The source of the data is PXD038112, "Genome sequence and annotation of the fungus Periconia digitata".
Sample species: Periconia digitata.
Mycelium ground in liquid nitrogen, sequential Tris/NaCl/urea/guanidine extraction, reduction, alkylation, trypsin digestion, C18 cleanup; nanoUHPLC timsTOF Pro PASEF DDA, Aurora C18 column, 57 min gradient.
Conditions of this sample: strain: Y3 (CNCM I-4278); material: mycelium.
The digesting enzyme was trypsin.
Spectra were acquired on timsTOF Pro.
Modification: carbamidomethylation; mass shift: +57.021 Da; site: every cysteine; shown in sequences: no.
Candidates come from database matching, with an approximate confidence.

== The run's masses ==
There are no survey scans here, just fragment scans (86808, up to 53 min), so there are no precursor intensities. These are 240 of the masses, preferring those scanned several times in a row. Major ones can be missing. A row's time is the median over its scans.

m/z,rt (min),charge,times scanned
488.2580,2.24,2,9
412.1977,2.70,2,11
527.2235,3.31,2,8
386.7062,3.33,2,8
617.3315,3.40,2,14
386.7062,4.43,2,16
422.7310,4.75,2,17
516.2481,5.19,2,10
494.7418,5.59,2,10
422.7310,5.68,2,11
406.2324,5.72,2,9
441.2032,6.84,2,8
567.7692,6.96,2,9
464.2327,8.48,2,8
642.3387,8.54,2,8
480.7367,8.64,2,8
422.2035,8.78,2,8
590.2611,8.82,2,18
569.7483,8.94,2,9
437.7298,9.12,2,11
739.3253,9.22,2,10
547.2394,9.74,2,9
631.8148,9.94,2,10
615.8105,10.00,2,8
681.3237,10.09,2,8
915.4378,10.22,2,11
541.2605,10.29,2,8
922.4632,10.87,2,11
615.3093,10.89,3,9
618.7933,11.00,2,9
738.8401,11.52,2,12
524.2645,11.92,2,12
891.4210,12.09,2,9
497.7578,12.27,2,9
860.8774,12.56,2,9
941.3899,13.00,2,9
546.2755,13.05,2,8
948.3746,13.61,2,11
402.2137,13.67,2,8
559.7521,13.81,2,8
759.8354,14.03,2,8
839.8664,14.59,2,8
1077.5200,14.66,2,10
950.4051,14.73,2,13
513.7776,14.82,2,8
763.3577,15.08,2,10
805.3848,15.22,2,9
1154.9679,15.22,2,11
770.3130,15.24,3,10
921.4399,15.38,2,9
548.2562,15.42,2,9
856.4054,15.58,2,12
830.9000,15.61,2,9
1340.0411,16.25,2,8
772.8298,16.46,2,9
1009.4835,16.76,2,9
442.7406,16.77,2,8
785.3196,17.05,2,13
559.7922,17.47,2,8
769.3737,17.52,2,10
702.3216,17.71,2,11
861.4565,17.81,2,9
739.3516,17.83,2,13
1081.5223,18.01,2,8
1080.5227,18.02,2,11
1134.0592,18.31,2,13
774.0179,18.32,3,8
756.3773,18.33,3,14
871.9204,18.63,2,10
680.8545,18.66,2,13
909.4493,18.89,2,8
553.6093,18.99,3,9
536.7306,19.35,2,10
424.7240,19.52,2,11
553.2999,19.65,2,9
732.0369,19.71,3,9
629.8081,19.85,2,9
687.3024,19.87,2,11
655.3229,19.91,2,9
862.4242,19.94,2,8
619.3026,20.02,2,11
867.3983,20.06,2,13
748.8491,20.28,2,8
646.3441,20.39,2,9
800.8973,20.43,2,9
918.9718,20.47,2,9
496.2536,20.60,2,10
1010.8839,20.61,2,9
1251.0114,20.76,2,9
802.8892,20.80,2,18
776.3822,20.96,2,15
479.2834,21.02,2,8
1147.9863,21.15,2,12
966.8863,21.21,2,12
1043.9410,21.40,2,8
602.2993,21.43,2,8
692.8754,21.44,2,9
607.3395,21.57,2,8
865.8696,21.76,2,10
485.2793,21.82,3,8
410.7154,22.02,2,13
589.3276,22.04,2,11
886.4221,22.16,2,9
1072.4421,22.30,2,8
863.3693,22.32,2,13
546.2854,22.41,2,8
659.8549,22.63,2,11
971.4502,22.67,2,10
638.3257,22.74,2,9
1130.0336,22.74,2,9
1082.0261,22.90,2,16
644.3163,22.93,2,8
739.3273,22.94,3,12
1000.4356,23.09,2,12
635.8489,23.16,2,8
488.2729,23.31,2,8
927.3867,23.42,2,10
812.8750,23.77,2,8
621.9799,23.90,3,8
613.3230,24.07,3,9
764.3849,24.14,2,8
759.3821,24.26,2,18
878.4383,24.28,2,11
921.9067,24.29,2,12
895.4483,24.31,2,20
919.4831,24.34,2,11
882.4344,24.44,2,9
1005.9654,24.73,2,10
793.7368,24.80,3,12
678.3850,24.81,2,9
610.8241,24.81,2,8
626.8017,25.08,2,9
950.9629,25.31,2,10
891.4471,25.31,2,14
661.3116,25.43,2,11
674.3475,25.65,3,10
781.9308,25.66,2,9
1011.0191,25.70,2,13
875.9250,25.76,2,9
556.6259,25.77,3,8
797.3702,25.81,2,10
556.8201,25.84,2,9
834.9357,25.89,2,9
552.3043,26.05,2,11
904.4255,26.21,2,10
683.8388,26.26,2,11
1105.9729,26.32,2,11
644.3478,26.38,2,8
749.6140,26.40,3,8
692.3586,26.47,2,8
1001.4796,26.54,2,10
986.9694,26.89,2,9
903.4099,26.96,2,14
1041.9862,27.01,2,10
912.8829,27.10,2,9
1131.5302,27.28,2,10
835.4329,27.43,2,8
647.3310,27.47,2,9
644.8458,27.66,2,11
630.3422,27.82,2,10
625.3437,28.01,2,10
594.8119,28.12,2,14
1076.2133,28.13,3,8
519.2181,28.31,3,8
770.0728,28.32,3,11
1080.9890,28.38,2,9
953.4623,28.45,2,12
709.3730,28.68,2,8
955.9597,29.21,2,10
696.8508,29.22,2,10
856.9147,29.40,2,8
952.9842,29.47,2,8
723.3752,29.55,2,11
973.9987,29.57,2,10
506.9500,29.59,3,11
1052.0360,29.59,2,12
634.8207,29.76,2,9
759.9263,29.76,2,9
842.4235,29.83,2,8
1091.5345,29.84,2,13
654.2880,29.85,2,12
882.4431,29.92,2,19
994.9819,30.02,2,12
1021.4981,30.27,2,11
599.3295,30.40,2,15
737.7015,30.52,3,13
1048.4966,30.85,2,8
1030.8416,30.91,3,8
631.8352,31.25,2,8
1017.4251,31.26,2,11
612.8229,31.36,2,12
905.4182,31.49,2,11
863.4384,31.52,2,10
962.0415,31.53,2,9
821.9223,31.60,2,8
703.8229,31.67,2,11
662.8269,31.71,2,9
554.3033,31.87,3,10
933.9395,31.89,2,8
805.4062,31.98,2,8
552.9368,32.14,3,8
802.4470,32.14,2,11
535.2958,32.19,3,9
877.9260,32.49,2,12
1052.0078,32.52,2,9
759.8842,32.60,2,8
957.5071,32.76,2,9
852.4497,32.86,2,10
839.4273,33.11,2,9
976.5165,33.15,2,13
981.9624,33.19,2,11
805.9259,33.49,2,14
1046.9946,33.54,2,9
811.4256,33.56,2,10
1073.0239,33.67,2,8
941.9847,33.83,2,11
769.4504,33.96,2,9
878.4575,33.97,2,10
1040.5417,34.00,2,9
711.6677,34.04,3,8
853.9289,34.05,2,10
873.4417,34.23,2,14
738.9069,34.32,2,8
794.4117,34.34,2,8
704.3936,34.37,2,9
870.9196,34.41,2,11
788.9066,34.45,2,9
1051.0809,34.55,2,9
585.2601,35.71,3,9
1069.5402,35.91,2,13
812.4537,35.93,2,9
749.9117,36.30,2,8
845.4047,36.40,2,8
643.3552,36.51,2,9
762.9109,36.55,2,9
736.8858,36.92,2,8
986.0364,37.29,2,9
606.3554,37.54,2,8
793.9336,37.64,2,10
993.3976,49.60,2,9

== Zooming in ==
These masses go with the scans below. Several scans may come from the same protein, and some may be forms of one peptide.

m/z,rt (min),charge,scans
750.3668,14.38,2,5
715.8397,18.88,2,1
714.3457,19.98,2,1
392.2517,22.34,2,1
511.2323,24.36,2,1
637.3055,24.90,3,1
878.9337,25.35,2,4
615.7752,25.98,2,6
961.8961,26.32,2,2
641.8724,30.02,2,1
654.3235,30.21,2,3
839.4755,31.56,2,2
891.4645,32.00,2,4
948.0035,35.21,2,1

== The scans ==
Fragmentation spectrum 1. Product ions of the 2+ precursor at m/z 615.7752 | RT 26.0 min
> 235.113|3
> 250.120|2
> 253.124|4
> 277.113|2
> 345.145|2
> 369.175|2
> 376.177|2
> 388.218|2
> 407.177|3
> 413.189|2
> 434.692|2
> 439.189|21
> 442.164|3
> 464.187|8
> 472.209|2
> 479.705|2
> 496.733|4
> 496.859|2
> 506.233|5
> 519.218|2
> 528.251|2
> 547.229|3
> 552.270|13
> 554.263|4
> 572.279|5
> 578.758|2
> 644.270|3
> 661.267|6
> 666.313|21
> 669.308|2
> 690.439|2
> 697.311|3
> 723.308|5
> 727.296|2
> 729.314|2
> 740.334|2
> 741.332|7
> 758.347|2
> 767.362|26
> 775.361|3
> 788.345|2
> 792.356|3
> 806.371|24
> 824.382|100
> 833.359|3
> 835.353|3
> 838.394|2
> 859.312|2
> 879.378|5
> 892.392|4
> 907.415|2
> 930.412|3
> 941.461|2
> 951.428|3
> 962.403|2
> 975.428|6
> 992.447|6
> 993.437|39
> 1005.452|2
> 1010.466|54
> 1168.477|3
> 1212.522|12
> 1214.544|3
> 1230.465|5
Fragment annotation: {"253.124": "y2 +PH", "439.189": "y4 +GE", "552.270": "y5 +L", "666.313": "y6 +N", "767.362": "y7 +T", "824.382": "y8 +G", "1010.466": "y9 +W", "464.187": "b4", "792.356": "b7 +TNL", "806.371": "y8-H2O", "992.447": "y9-H2O", "993.437": "y9-NH3", "496.733": "y9-H2O²⁺", "578.758": "y10-NH3²⁺", "547.229": "b5-H2O", "661.267": "b6-H2O"}
Possible identities:
1. GYWGTNLGEPH - near certain, 99%
Source protein: Small ribosomal subunit protein uS5 (PDIGIT_LOCUS9171, A0A9W4XSM5)

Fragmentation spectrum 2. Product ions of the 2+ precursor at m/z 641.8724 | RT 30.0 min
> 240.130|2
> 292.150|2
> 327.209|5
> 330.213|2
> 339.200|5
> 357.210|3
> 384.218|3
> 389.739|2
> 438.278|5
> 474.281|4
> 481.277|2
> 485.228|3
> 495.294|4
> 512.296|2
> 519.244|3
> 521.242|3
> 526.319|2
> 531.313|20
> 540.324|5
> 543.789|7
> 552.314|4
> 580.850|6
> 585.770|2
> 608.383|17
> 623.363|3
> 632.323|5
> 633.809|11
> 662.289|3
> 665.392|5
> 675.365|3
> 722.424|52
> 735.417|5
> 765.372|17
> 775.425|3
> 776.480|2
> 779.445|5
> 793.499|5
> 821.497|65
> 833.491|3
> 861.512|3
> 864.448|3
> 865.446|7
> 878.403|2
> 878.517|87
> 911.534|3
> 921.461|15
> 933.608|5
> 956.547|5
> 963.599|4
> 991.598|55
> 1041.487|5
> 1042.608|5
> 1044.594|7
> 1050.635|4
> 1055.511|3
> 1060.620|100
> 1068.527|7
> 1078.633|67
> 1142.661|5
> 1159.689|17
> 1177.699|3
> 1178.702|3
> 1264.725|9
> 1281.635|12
Fragment annotation: no assignments
Possible identities: unknown

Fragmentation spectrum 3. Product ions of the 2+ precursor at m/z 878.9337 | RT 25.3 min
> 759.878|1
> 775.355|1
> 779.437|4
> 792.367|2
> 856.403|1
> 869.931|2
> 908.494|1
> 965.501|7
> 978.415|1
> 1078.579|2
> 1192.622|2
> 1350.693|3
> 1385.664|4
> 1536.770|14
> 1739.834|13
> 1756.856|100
Compared with scan 1, this peptide measures about 526.32 Da heavier. Shared peaks include scan 1's b7. Moved by the same mass: that scan's y2 to 779.437 (y7 here), y4 to 965.501 (y9 here), y5 to 1078.579 (y10 here), y6 to 1192.622 (y11 here), y8 to 1350.693 (y13 here).
Fragment annotation: {"779.437": "y7", "965.501": "y9 +GE", "1078.579": "y10 +L", "1192.622": "y11 +N", "1350.693": "y13 +GT", "1536.770": "y14 +W", "792.367": "b7", "978.415": "b9 +GE", "759.878": "y14-H2O²⁺", "869.931": "prec-H2O²⁺", "1756.856": "prec"}
Possible identities:
1. GYWGTNLGEPHSLPTK - very likely, 90%
Source protein: Small ribosomal subunit protein uS5 (PDIGIT_LOCUS9171, A0A9W4XSM5)

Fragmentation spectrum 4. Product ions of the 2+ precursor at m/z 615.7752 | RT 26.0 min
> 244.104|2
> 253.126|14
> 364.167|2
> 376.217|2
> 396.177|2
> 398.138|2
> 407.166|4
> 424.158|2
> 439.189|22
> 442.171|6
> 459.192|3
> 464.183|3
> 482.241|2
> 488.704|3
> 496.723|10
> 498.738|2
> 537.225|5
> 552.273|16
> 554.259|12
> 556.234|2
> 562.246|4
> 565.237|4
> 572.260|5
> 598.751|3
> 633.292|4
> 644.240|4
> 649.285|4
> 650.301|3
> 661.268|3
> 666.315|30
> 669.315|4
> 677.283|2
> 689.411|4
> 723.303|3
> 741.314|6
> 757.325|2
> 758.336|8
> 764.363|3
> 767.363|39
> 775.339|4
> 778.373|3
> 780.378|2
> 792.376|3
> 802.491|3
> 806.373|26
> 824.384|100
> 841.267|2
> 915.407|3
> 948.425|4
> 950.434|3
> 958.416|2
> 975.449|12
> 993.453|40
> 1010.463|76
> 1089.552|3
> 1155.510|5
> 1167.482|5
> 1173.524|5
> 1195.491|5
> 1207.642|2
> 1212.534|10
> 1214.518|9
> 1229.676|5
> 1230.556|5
Same precursor as scan 1 and at about the same time. Shared peaks include that scan's y2, y4, y5, y6, y7, y8 and y9.
Fragment annotation: {"253.126": "y2 +PH", "439.189": "y4 +GE", "552.273": "y5 +L", "666.315": "y6 +N", "767.363": "y7 +T", "824.384": "y8 +G", "1010.463": "y9 +W", "1173.524": "y10 +Y", "407.166": "b3 +GYW", "565.237": "b5 +GT", "649.285": "y6-NH3", "806.373": "y8-H2O", "1155.510": "y10-H2O", "661.268": "b6-H2O", "775.339": "b7-NH3", "244.104": "internal WG", "459.192": "internal WGTN"}
Possible identities:
1. GYWGTNLGEPH - near certain, 99%
Source protein: Small ribosomal subunit protein uS5 (PDIGIT_LOCUS9171, A0A9W4XSM5)

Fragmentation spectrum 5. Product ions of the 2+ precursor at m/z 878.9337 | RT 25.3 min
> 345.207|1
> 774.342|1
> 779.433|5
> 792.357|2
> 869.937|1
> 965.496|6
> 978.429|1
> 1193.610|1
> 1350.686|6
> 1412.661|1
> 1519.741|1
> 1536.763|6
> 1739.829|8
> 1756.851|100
The same precursor as scan 3 and at about the same time. The peaks in common include that scan's b7, b9, y7, y9, y13 and y14.
Fragment annotation: {"345.207": "y3 +PTK", "779.433": "y7", "965.496": "y9 +GE", "1350.686": "y13", "1536.763": "y14 +W", "792.357": "b7", "978.429": "b9 +GE", "1412.661": "b13", "1519.741": "y14-NH3", "774.342": "b7-H2O", "1756.851": "prec"}
Possible identities:
1. GYWGTNLGEPHSLPTK - very likely, 90%
Source protein: Small ribosomal subunit protein uS5 (PDIGIT_LOCUS9171, A0A9W4XSM5)

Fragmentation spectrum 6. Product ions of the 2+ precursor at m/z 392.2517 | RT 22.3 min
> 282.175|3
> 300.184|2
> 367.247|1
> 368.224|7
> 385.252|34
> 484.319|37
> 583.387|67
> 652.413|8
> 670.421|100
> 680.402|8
Fragment annotation: {"385.252": "y3 +PIR", "484.319": "y4 +V", "583.387": "y5 +V", "670.421": "y6 +S", "367.247": "y3-H2O", "368.224": "y3-NH3", "652.413": "y6-H2O"}
Possible identities:
1. LSVVPIR - near certain, 99%
Source protein: Small ribosomal subunit protein uS5 (PDIGIT_LOCUS9171, A0A9W4XSM5)

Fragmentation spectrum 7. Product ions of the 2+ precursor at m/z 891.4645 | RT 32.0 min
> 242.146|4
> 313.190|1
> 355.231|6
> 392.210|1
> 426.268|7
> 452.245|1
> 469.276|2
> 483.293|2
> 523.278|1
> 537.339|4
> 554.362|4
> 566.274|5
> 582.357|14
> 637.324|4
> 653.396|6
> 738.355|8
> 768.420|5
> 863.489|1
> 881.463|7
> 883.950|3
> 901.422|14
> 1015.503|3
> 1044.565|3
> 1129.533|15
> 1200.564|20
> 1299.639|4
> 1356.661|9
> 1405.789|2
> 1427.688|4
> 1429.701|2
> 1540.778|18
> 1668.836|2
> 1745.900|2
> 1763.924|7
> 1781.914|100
Fragment annotation: {"392.210": "y4", "566.274": "y6 +SS", "738.355": "y8 +TA", "901.422": "y9 +Y", "1129.533": "y11 +DI", "1200.564": "y12 +A", "1299.639": "y13 +V", "1356.661": "y14 +G", "1427.688": "y15 +A", "1540.778": "y16 +L", "1668.836": "y17 +Q", "242.146": "b2 +LQ", "355.231": "b3 +L", "426.268": "b4 +A", "483.293": "b5 +G", "582.357": "b6 +V", "653.396": "b7 +A", "768.420": "b8 +D", "1044.565": "b10 +IY", "863.489": "b9-H2O", "1429.701": "b15-H2O", "554.362": "a6", "1781.914": "prec"}
Possible identities:
1. LQLAGVADIYTASSGSTK - near certain, 99%
Source protein: Small ribosomal subunit protein uS5 (PDIGIT_LOCUS9171, A0A9W4XSM5)

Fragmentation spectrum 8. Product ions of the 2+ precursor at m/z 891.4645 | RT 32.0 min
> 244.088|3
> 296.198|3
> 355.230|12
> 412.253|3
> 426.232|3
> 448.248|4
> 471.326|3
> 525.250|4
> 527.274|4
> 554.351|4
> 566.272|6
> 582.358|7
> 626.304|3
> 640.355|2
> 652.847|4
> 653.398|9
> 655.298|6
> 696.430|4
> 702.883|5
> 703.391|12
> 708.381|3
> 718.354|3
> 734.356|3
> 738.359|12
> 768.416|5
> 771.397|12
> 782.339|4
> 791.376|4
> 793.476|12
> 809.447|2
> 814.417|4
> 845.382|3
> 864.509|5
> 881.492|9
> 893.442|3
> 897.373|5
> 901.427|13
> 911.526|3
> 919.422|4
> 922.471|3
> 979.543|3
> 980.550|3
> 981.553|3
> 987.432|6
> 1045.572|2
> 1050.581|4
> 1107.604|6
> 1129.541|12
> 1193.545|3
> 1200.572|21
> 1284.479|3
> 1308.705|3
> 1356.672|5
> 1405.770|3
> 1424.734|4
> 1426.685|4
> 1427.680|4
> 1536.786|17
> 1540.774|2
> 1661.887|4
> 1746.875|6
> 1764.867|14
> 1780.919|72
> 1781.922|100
Same precursor as scan 7 and at about the same time. Recurring here: that scan's y6, y8, y9, y11, y12, y14, y15 and y16.
Fragment annotation: {"566.272": "y6", "738.359": "y8 +TA", "901.427": "y9 +Y", "1129.541": "y11 +DI", "1200.572": "y12 +A", "1356.672": "y14 +GV", "1427.680": "y15 +A", "1540.774": "y16 +L", "355.230": "b3 +LQL", "582.358": "b6 +AGV", "653.398": "b7 +A", "768.416": "b8 +D", "881.492": "b9 +I", "1781.922": "prec"}
Possible identities:
1. LQLAGVADIYTASSGSTK - near certain, 99%
Source protein: Small ribosomal subunit protein uS5 (PDIGIT_LOCUS9171, A0A9W4XSM5)

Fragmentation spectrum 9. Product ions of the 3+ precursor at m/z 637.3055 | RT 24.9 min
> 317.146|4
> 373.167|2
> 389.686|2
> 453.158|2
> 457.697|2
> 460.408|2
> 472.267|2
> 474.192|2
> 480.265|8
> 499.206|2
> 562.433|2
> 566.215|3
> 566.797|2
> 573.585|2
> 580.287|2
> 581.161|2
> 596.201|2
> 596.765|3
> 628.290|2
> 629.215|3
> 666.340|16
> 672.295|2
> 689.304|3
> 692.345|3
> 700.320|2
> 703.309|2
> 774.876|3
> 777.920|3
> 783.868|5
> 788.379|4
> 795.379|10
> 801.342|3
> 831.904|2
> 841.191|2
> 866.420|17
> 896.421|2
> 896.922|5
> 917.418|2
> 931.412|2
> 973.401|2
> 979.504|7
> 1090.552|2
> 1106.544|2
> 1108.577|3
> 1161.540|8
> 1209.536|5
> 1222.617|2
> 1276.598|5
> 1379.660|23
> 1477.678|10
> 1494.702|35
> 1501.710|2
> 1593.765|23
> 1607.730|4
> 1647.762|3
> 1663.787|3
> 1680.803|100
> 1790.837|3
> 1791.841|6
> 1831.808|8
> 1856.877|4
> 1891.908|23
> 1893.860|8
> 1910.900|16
Fragment annotation: {"480.265": "y4", "666.340": "y5 +W", "795.379": "y6 +E", "866.420": "y7 +A", "979.504": "y8 +L", "1379.660": "y12", "1494.702": "y13 +D", "1593.765": "y14 +V", "1680.803": "y15 +S", "317.146": "b3 +TQS", "689.304": "b7", "931.412": "b9 +NQ", "1501.710": "b14", "389.686": "y6-NH3²⁺", "1090.552": "y9-NH3", "1477.678": "y13-NH3", "788.379": "y14-H2O²⁺", "1663.787": "y15-NH3", "831.904": "y15-H2O²⁺", "1790.837": "y16-H2O", "1791.841": "y16-NH3", "896.421": "y16-NH3²⁺", "373.167": "internal VDSA"}
Possible identities:
1. TQSVDSANQLAEWAHRP - near certain, 99%
Source protein: Ammonium transporter (PDIGIT_LOCUS770, A0A9W4U0E2)

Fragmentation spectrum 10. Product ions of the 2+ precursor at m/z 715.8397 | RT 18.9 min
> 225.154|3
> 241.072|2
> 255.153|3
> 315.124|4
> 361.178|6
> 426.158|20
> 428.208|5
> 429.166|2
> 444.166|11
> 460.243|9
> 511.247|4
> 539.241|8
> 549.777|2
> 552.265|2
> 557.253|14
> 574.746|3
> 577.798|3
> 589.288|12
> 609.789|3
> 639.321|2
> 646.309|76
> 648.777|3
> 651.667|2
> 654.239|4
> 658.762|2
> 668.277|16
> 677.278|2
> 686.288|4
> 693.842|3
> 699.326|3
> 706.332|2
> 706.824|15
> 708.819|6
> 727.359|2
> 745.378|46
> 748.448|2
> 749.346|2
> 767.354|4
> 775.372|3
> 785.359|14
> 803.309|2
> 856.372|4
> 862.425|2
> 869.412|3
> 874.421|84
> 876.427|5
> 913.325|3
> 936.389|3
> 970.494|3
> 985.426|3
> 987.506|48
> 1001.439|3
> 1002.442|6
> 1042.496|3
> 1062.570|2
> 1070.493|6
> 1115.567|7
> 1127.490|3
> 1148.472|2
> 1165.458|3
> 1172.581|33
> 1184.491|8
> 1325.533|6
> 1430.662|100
Fragment annotation: {"361.178": "y3 +GER", "460.243": "y4 +V", "589.288": "y5 +E", "646.309": "y6 +G", "745.378": "y7 +V", "874.421": "y8 +E", "987.506": "y9 +I", "1115.567": "y10 +Q", "1172.581": "y11 +G", "444.166": "b4", "557.253": "b5 +I", "686.288": "b6 +E", "785.359": "b7 +V", "1070.493": "b10 +GEV", "727.359": "y7-H2O", "549.777": "y10-NH3²⁺", "577.798": "y11-H2O²⁺", "426.158": "b4-H2O", "539.241": "b5-H2O", "668.277": "b6-H2O", "767.354": "b7-H2O", "1042.496": "a10", "706.824": "prec-H2O²⁺", "1430.662": "prec", "428.208": "internal EGQI"}
Possible identities:
1. EEGQIEVGEVGER - near certain, 99%
Source protein: Uncharacterized protein (PDIGIT_LOCUS14861, A0A9W4XWZ5)

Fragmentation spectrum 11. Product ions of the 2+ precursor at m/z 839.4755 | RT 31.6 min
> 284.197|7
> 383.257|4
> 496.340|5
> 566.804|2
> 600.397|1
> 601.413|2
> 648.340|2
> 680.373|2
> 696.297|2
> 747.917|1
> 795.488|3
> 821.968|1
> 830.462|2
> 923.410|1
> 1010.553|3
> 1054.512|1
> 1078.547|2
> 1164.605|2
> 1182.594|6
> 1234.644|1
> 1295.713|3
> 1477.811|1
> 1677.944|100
Fragment annotation: {"600.397": "y6", "1010.553": "y10", "1182.594": "y12 +GD", "1295.713": "y13 +I", "648.340": "y13²⁺", "284.197": "b3 +AIV", "383.257": "b4 +V", "496.340": "b5 +I", "1078.547": "b11", "1164.605": "y12-H2O", "830.462": "prec-H2O²⁺"}
Possible identities:
1. AIVVIGDSEGHIGLGIK - very likely, 90%
Source protein: Small ribosomal subunit protein uS5 (PDIGIT_LOCUS9171, A0A9W4XSM5)

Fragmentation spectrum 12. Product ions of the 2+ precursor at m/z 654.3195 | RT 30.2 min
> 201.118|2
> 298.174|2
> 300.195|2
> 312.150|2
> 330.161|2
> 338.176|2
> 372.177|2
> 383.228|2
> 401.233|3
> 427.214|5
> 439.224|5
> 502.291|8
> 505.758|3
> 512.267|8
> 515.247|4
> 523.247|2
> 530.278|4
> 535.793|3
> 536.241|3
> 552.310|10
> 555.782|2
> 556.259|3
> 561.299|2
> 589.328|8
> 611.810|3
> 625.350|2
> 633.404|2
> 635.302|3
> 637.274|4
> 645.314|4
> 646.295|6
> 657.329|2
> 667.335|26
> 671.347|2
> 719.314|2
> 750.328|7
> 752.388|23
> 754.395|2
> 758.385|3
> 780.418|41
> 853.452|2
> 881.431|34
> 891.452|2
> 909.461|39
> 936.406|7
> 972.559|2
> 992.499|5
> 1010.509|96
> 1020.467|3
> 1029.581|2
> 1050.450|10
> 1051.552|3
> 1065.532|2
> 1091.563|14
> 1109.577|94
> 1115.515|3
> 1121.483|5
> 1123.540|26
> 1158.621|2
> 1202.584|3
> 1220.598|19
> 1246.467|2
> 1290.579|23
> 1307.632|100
Fragment annotation: {"502.291": "y4", "589.328": "y5 +S", "752.388": "y6 +Y", "881.431": "y7 +E", "1123.540": "y9 +LE", "1220.598": "y10 +P", "298.174": "b3 +SPL", "427.214": "b4 +E", "556.259": "b5 +E", "719.314": "b6 +Y", "1020.467": "b9 +SDV", "1202.584": "y10-H2O", "1115.515": "b10-H2O", "645.314": "prec-H2O²⁺", "1307.632": "prec"}
Possible identities:
1. SPLEEYSDVLR - near certain, 99%
Source protein: Small ribosomal subunit protein uS5 (PDIGIT_LOCUS9171, A0A9W4XSM5)

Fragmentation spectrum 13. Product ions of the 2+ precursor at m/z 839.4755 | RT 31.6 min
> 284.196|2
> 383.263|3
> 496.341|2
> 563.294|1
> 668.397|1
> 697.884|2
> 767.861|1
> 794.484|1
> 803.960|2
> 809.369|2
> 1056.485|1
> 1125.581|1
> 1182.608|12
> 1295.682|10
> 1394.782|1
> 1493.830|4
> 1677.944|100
The same precursor as scan 11 and at about the same time. Recurring here: scan 11's b3, b4, b5 and y12.
Fragment annotation: {"794.484": "y8", "1125.581": "y11 +DSE", "563.294": "y11²⁺", "1182.608": "y12 +G", "1295.682": "y13 +I", "697.884": "y14²⁺ +V", "1493.830": "y15 +V", "803.960": "y16²⁺ +I", "284.196": "b3 +AIV", "383.263": "b4 +V", "496.341": "b5 +I", "668.397": "b7 +GD", "1677.944": "prec"}
Possible identities:
1. AIVVIGDSEGHIGLGIK - near certain, 99%
Source protein: Small ribosomal subunit protein uS5 (PDIGIT_LOCUS9171, A0A9W4XSM5)

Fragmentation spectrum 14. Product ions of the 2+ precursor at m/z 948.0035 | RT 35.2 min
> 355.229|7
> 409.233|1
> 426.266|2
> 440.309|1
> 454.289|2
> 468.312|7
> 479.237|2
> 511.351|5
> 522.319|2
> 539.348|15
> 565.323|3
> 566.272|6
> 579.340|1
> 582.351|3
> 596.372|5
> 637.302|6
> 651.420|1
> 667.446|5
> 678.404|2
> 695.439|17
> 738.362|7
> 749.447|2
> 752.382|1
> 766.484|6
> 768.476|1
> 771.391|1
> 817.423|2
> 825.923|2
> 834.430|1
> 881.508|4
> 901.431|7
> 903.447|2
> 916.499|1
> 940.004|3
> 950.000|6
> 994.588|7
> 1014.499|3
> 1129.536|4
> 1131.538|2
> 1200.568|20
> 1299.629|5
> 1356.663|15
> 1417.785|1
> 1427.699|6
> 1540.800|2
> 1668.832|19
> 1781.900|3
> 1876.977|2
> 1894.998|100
Compared with scan 7, this peptide measures about 113.08 Da heavier. Shared peaks include scan 7's y9, y11, y12, y13, y14, y15, y16 and y17. Moved by the same mass: that scan's b2 to 355.229 (b3 here), b3 to 468.312 (b4 here), b4 to 539.348 (b5 here), b5 to 596.372 (b6 here), b6 to 695.439 (b7 here).
Fragment annotation: {"479.237": "y5", "566.272": "y6 +S", "637.302": "y7 +A", "738.362": "y8 +T", "901.431": "y9 +Y", "1014.499": "y10 +I", "1129.536": "y11 +D", "1200.568": "y12 +A", "1299.629": "y13 +V", "1356.663": "y14 +G", "1427.699": "y15 +A", "1540.800": "y16 +L", "1668.832": "y17 +Q", "1781.900": "y18 +L", "355.229": "b3 +LLQ", "468.312": "b4 +L", "539.348": "b5 +A", "596.372": "b6 +G", "695.439": "b7 +V", "766.484": "b8 +A", "881.508": "b9 +D", "994.588": "b10 +I", "825.923": "y17-H2O²⁺", "522.319": "b5-NH3", "579.340": "b6-NH3", "678.404": "b7-NH3", "749.447": "b8-NH3", "667.446": "a7", "1894.998": "prec", "426.266": "internal LQLA"}
Possible identities:
1. LLQLAGVADIYTASSGSTK - near certain, 99%
Source protein: Small ribosomal subunit protein uS5 (PDIGIT_LOCUS9171, A0A9W4XSM5)

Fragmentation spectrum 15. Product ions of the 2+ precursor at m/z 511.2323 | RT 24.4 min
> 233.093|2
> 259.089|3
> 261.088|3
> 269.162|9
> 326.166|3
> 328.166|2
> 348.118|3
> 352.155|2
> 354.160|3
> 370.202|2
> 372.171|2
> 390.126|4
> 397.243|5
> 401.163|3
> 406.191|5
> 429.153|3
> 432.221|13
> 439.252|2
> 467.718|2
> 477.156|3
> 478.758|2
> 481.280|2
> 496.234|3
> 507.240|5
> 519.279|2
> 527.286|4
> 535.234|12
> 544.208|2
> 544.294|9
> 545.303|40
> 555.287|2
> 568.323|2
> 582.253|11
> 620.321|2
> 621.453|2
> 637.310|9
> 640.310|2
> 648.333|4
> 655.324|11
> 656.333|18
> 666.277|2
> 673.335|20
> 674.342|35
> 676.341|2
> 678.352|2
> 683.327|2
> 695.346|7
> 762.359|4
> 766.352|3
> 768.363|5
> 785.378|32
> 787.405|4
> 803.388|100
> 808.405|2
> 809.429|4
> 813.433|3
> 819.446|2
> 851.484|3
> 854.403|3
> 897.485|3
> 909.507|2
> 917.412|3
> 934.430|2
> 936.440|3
Fragment annotation: {"269.162": "y2 +LH", "432.221": "y3 +Y", "545.303": "y4 +I", "674.342": "y5 +E", "803.388": "y6 +E", "934.430": "y7 +M", "467.718": "y7²⁺", "348.118": "b3 +SME", "477.156": "b4 +E", "656.333": "y5-H2O", "785.378": "y6-H2O", "233.093": "internal ME-CO", "259.089": "internal EE", "261.088": "internal ME", "372.171": "internal EEI", "406.191": "internal EIY", "519.279": "internal EIYL", "535.234": "internal EEIY"}
Possible identities:
1. SMEEIYLH - near certain, 99%
Source protein: Small ribosomal subunit protein uS5 (PDIGIT_LOCUS9171, A0A9W4XSM5)

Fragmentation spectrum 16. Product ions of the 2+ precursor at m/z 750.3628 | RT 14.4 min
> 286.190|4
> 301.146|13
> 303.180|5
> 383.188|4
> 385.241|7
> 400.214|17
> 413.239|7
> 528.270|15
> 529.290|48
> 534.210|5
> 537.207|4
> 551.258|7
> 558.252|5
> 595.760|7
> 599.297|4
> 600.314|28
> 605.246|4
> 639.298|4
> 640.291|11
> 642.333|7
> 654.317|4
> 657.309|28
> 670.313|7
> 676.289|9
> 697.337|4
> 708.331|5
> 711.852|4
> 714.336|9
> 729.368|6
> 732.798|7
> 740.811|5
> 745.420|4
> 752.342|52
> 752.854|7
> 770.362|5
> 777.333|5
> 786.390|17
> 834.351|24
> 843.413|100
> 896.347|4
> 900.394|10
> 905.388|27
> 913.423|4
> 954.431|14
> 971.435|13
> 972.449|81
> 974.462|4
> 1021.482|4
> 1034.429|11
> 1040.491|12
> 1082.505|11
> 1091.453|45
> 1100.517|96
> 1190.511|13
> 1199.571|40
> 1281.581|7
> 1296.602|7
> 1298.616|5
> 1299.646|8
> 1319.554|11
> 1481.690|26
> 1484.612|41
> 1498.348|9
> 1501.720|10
Fragment annotation: {"529.290": "y5", "729.368": "y7 +EA", "786.390": "y8 +G", "843.413": "y9 +G", "972.449": "y10 +E", "1100.517": "y11 +Q", "1199.571": "y12 +V", "301.146": "b3 +SNV", "400.214": "b4 +V", "528.270": "b5 +Q", "657.309": "b6 +E", "714.336": "b7 +G", "900.394": "b9 +GE", "971.435": "b10 +A", "1296.602": "b13 +PEV", "954.431": "y10-H2O", "1082.505": "y11-H2O", "383.188": "b4-NH3", "639.298": "b6-H2O", "640.291": "b6-NH3"}
Possible identities:
1. SNVVQEGGEAPEVGK - near certain, 99%
Source protein: Uncharacterized protein (PDIGIT_LOCUS14861, A0A9W4XWZ5)

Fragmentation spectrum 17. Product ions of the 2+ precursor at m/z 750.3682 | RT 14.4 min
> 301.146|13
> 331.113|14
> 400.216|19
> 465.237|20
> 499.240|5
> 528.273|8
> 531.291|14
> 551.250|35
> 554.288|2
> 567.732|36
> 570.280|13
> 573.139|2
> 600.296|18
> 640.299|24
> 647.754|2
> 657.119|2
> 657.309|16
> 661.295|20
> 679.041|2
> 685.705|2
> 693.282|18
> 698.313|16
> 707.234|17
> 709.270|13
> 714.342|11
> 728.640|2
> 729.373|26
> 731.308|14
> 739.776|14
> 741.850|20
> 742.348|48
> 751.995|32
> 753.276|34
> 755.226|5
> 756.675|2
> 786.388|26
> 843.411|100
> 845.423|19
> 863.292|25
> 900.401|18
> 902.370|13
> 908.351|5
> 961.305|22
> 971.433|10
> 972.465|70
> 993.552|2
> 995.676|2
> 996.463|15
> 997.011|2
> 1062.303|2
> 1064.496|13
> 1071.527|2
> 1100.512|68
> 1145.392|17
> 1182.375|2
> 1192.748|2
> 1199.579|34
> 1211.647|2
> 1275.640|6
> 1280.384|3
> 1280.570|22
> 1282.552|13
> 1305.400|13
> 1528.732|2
Same precursor as scan 16 and at about the same time. The peaks in common include scan 16's b9, b10, y7, y8, y9, y10, y11 and y12.
Fragment annotation: {"729.373": "y7", "786.388": "y8 +G", "843.411": "y9 +G", "972.465": "y10 +E", "1100.512": "y11 +Q", "1199.579": "y12 +V", "600.296": "y12²⁺", "301.146": "b3 +SNV", "400.216": "b4 +V", "528.273": "b5 +Q", "657.309": "b6 +E", "714.342": "b7 +G", "900.401": "b9 +GE", "971.433": "b10 +A", "640.299": "b6-NH3", "741.850": "prec-NH3²⁺"}
Possible identities:
1. SNVVQEGGEAPEVGK - near certain, 99%
Source protein: Uncharacterized protein (PDIGIT_LOCUS14861, A0A9W4XWZ5)

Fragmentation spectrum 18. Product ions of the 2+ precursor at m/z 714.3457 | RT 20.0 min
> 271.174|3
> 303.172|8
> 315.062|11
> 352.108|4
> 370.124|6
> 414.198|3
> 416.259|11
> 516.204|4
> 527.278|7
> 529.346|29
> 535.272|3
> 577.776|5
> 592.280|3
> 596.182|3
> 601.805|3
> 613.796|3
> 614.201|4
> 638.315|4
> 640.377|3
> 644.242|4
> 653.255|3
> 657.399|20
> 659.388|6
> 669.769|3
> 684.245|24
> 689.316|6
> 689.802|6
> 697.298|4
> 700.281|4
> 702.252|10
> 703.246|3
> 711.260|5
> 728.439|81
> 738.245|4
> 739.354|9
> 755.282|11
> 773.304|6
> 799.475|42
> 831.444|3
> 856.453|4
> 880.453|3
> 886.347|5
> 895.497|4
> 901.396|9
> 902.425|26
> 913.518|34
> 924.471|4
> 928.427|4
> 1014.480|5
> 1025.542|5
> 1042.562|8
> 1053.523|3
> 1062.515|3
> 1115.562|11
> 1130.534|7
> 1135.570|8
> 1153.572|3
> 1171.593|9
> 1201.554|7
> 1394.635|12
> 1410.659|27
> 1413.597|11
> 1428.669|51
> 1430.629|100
Fragment annotation: {"414.198": "b5", "527.278": "b6 +I", "592.280": "y12-NH3²⁺"}
Possible identities:
1. AGVADIYTASSGSTK - long shot, 30%
Source protein: Small ribosomal subunit protein uS5 (PDIGIT_LOCUS9171, A0A9W4XSM5), if the peptide is right

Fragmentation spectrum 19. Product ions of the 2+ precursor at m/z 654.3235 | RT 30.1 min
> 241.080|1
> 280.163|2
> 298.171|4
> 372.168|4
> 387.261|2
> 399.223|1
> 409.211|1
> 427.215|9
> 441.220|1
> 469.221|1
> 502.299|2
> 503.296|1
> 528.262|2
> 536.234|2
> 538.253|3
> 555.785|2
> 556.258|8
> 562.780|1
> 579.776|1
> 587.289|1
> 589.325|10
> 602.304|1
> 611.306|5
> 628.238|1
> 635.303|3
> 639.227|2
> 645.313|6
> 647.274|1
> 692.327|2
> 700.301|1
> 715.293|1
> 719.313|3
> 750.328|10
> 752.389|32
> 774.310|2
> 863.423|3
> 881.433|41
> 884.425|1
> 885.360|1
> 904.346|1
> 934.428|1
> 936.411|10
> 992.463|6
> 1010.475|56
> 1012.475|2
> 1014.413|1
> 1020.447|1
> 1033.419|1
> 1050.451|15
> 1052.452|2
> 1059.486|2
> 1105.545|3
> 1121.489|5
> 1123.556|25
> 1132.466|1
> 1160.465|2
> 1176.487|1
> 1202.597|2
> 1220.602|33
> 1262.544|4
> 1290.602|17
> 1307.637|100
Same precursor as scan 12 and at about the same time. Shared peaks include scan 12's b6, b9, y4, y5, y6, y7, y9 and y10.
Fragment annotation: {"502.299": "y4", "589.325": "y5 +S", "752.389": "y6 +Y", "881.433": "y7 +E", "441.220": "y7²⁺", "1010.475": "y8 +E", "1123.556": "y9 +L", "1220.602": "y10 +P", "298.171": "b3 +SPL", "427.215": "b4 +E", "556.258": "b5 +E", "719.313": "b6 +Y", "1020.447": "b9 +SDV", "863.423": "y7-H2O", "992.463": "y8-H2O", "1105.545": "y9-H2O", "1202.597": "y10-H2O", "602.304": "y10-NH3²⁺", "280.163": "b3-H2O", "409.211": "b4-H2O", "538.253": "b5-H2O", "399.223": "a4", "528.262": "a5", "645.313": "prec-H2O²⁺", "1307.637": "prec"}
Possible identities:
1. SPLEEYSDVLR - near certain, 99%
Source protein: Small ribosomal subunit protein uS5 (PDIGIT_LOCUS9171, A0A9W4XSM5)

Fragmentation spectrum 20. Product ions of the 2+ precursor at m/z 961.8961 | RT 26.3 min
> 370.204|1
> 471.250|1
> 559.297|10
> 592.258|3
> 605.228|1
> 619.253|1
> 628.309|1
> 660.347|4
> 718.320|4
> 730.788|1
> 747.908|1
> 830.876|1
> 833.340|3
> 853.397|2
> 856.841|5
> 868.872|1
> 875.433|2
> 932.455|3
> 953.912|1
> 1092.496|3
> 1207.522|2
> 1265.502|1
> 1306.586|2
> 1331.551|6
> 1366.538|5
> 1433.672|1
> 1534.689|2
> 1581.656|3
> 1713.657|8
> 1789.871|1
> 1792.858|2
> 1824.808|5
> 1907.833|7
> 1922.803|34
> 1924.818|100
Fragment annotation: {"853.397": "y7", "1331.551": "y11", "730.788": "y12²⁺ +E", "868.872": "y14²⁺ +YL", "592.258": "b5", "1922.803": "prec"}
Possible identities:
1. GEYLEPEAT[Phospho]PEPEEPR - likely, 65%
Source protein: Uncharacterized protein (PDIGIT_LOCUS14861, A0A9W4XWZ5), if the peptide is right

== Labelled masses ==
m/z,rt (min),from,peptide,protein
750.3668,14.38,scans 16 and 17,SNVVQEGGEAPEVGK,Uncharacterized protein (A0A9W4XWZ5)
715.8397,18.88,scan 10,EEGQIEVGEVGER,Uncharacterized protein (A0A9W4XWZ5)
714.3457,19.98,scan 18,AGVADIYTASSGSTK (only a guess),"Small ribosomal subunit protein uS5 (A0A9W4XSM5), if the peptide is right"
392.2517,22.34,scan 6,LSVVPIR,Small ribosomal subunit protein uS5 (A0A9W4XSM5)
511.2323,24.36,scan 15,SMEEIYLH,Small ribosomal subunit protein uS5 (A0A9W4XSM5)
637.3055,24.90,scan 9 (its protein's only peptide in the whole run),TQSVDSANQLAEWAHRP,Ammonium transporter (A0A9W4U0E2) (rests on one peptide)
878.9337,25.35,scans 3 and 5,GYWGTNLGEPHSLPTK,Small ribosomal subunit protein uS5 (A0A9W4XSM5)
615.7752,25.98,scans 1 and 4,GYWGTNLGEPH,Small ribosomal subunit protein uS5 (A0A9W4XSM5)
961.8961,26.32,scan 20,GEYLEPEAT[Phospho]PEPEEPR (uncertain),"Uncharacterized protein (A0A9W4XWZ5), if the peptide is right"
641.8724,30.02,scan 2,unknown,-
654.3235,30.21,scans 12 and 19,SPLEEYSDVLR,Small ribosomal subunit protein uS5 (A0A9W4XSM5)
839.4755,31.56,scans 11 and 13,AIVVIGDSEGHIGLGIK,Small ribosomal subunit protein uS5 (A0A9W4XSM5)
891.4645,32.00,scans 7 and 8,LQLAGVADIYTASSGSTK,Small ribosomal subunit protein uS5 (A0A9W4XSM5)
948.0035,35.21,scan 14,LLQLAGVADIYTASSGSTK,Small ribosomal subunit protein uS5 (A0A9W4XSM5)

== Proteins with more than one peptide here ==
- Scans 1, 3, 4, 5, 6, 7, 8, 11, 12, 13, 14, 15 and 19: 8 peptides of Small ribosomal subunit protein uS5 (PDIGIT_LOCUS9171, A0A9W4XSM5). These scans cover residues 56-63, 104-120, 138-144, 146-161, 191-209 and 242-252 of its 257 residues. Scan 18 may belong here too.
- Scans 10, 16 and 17: 2 peptides of Uncharacterized protein (PDIGIT_LOCUS14861, A0A9W4XWZ5). These scans cover residues 119-146 of its 181 residues. Scan 20 may belong here too.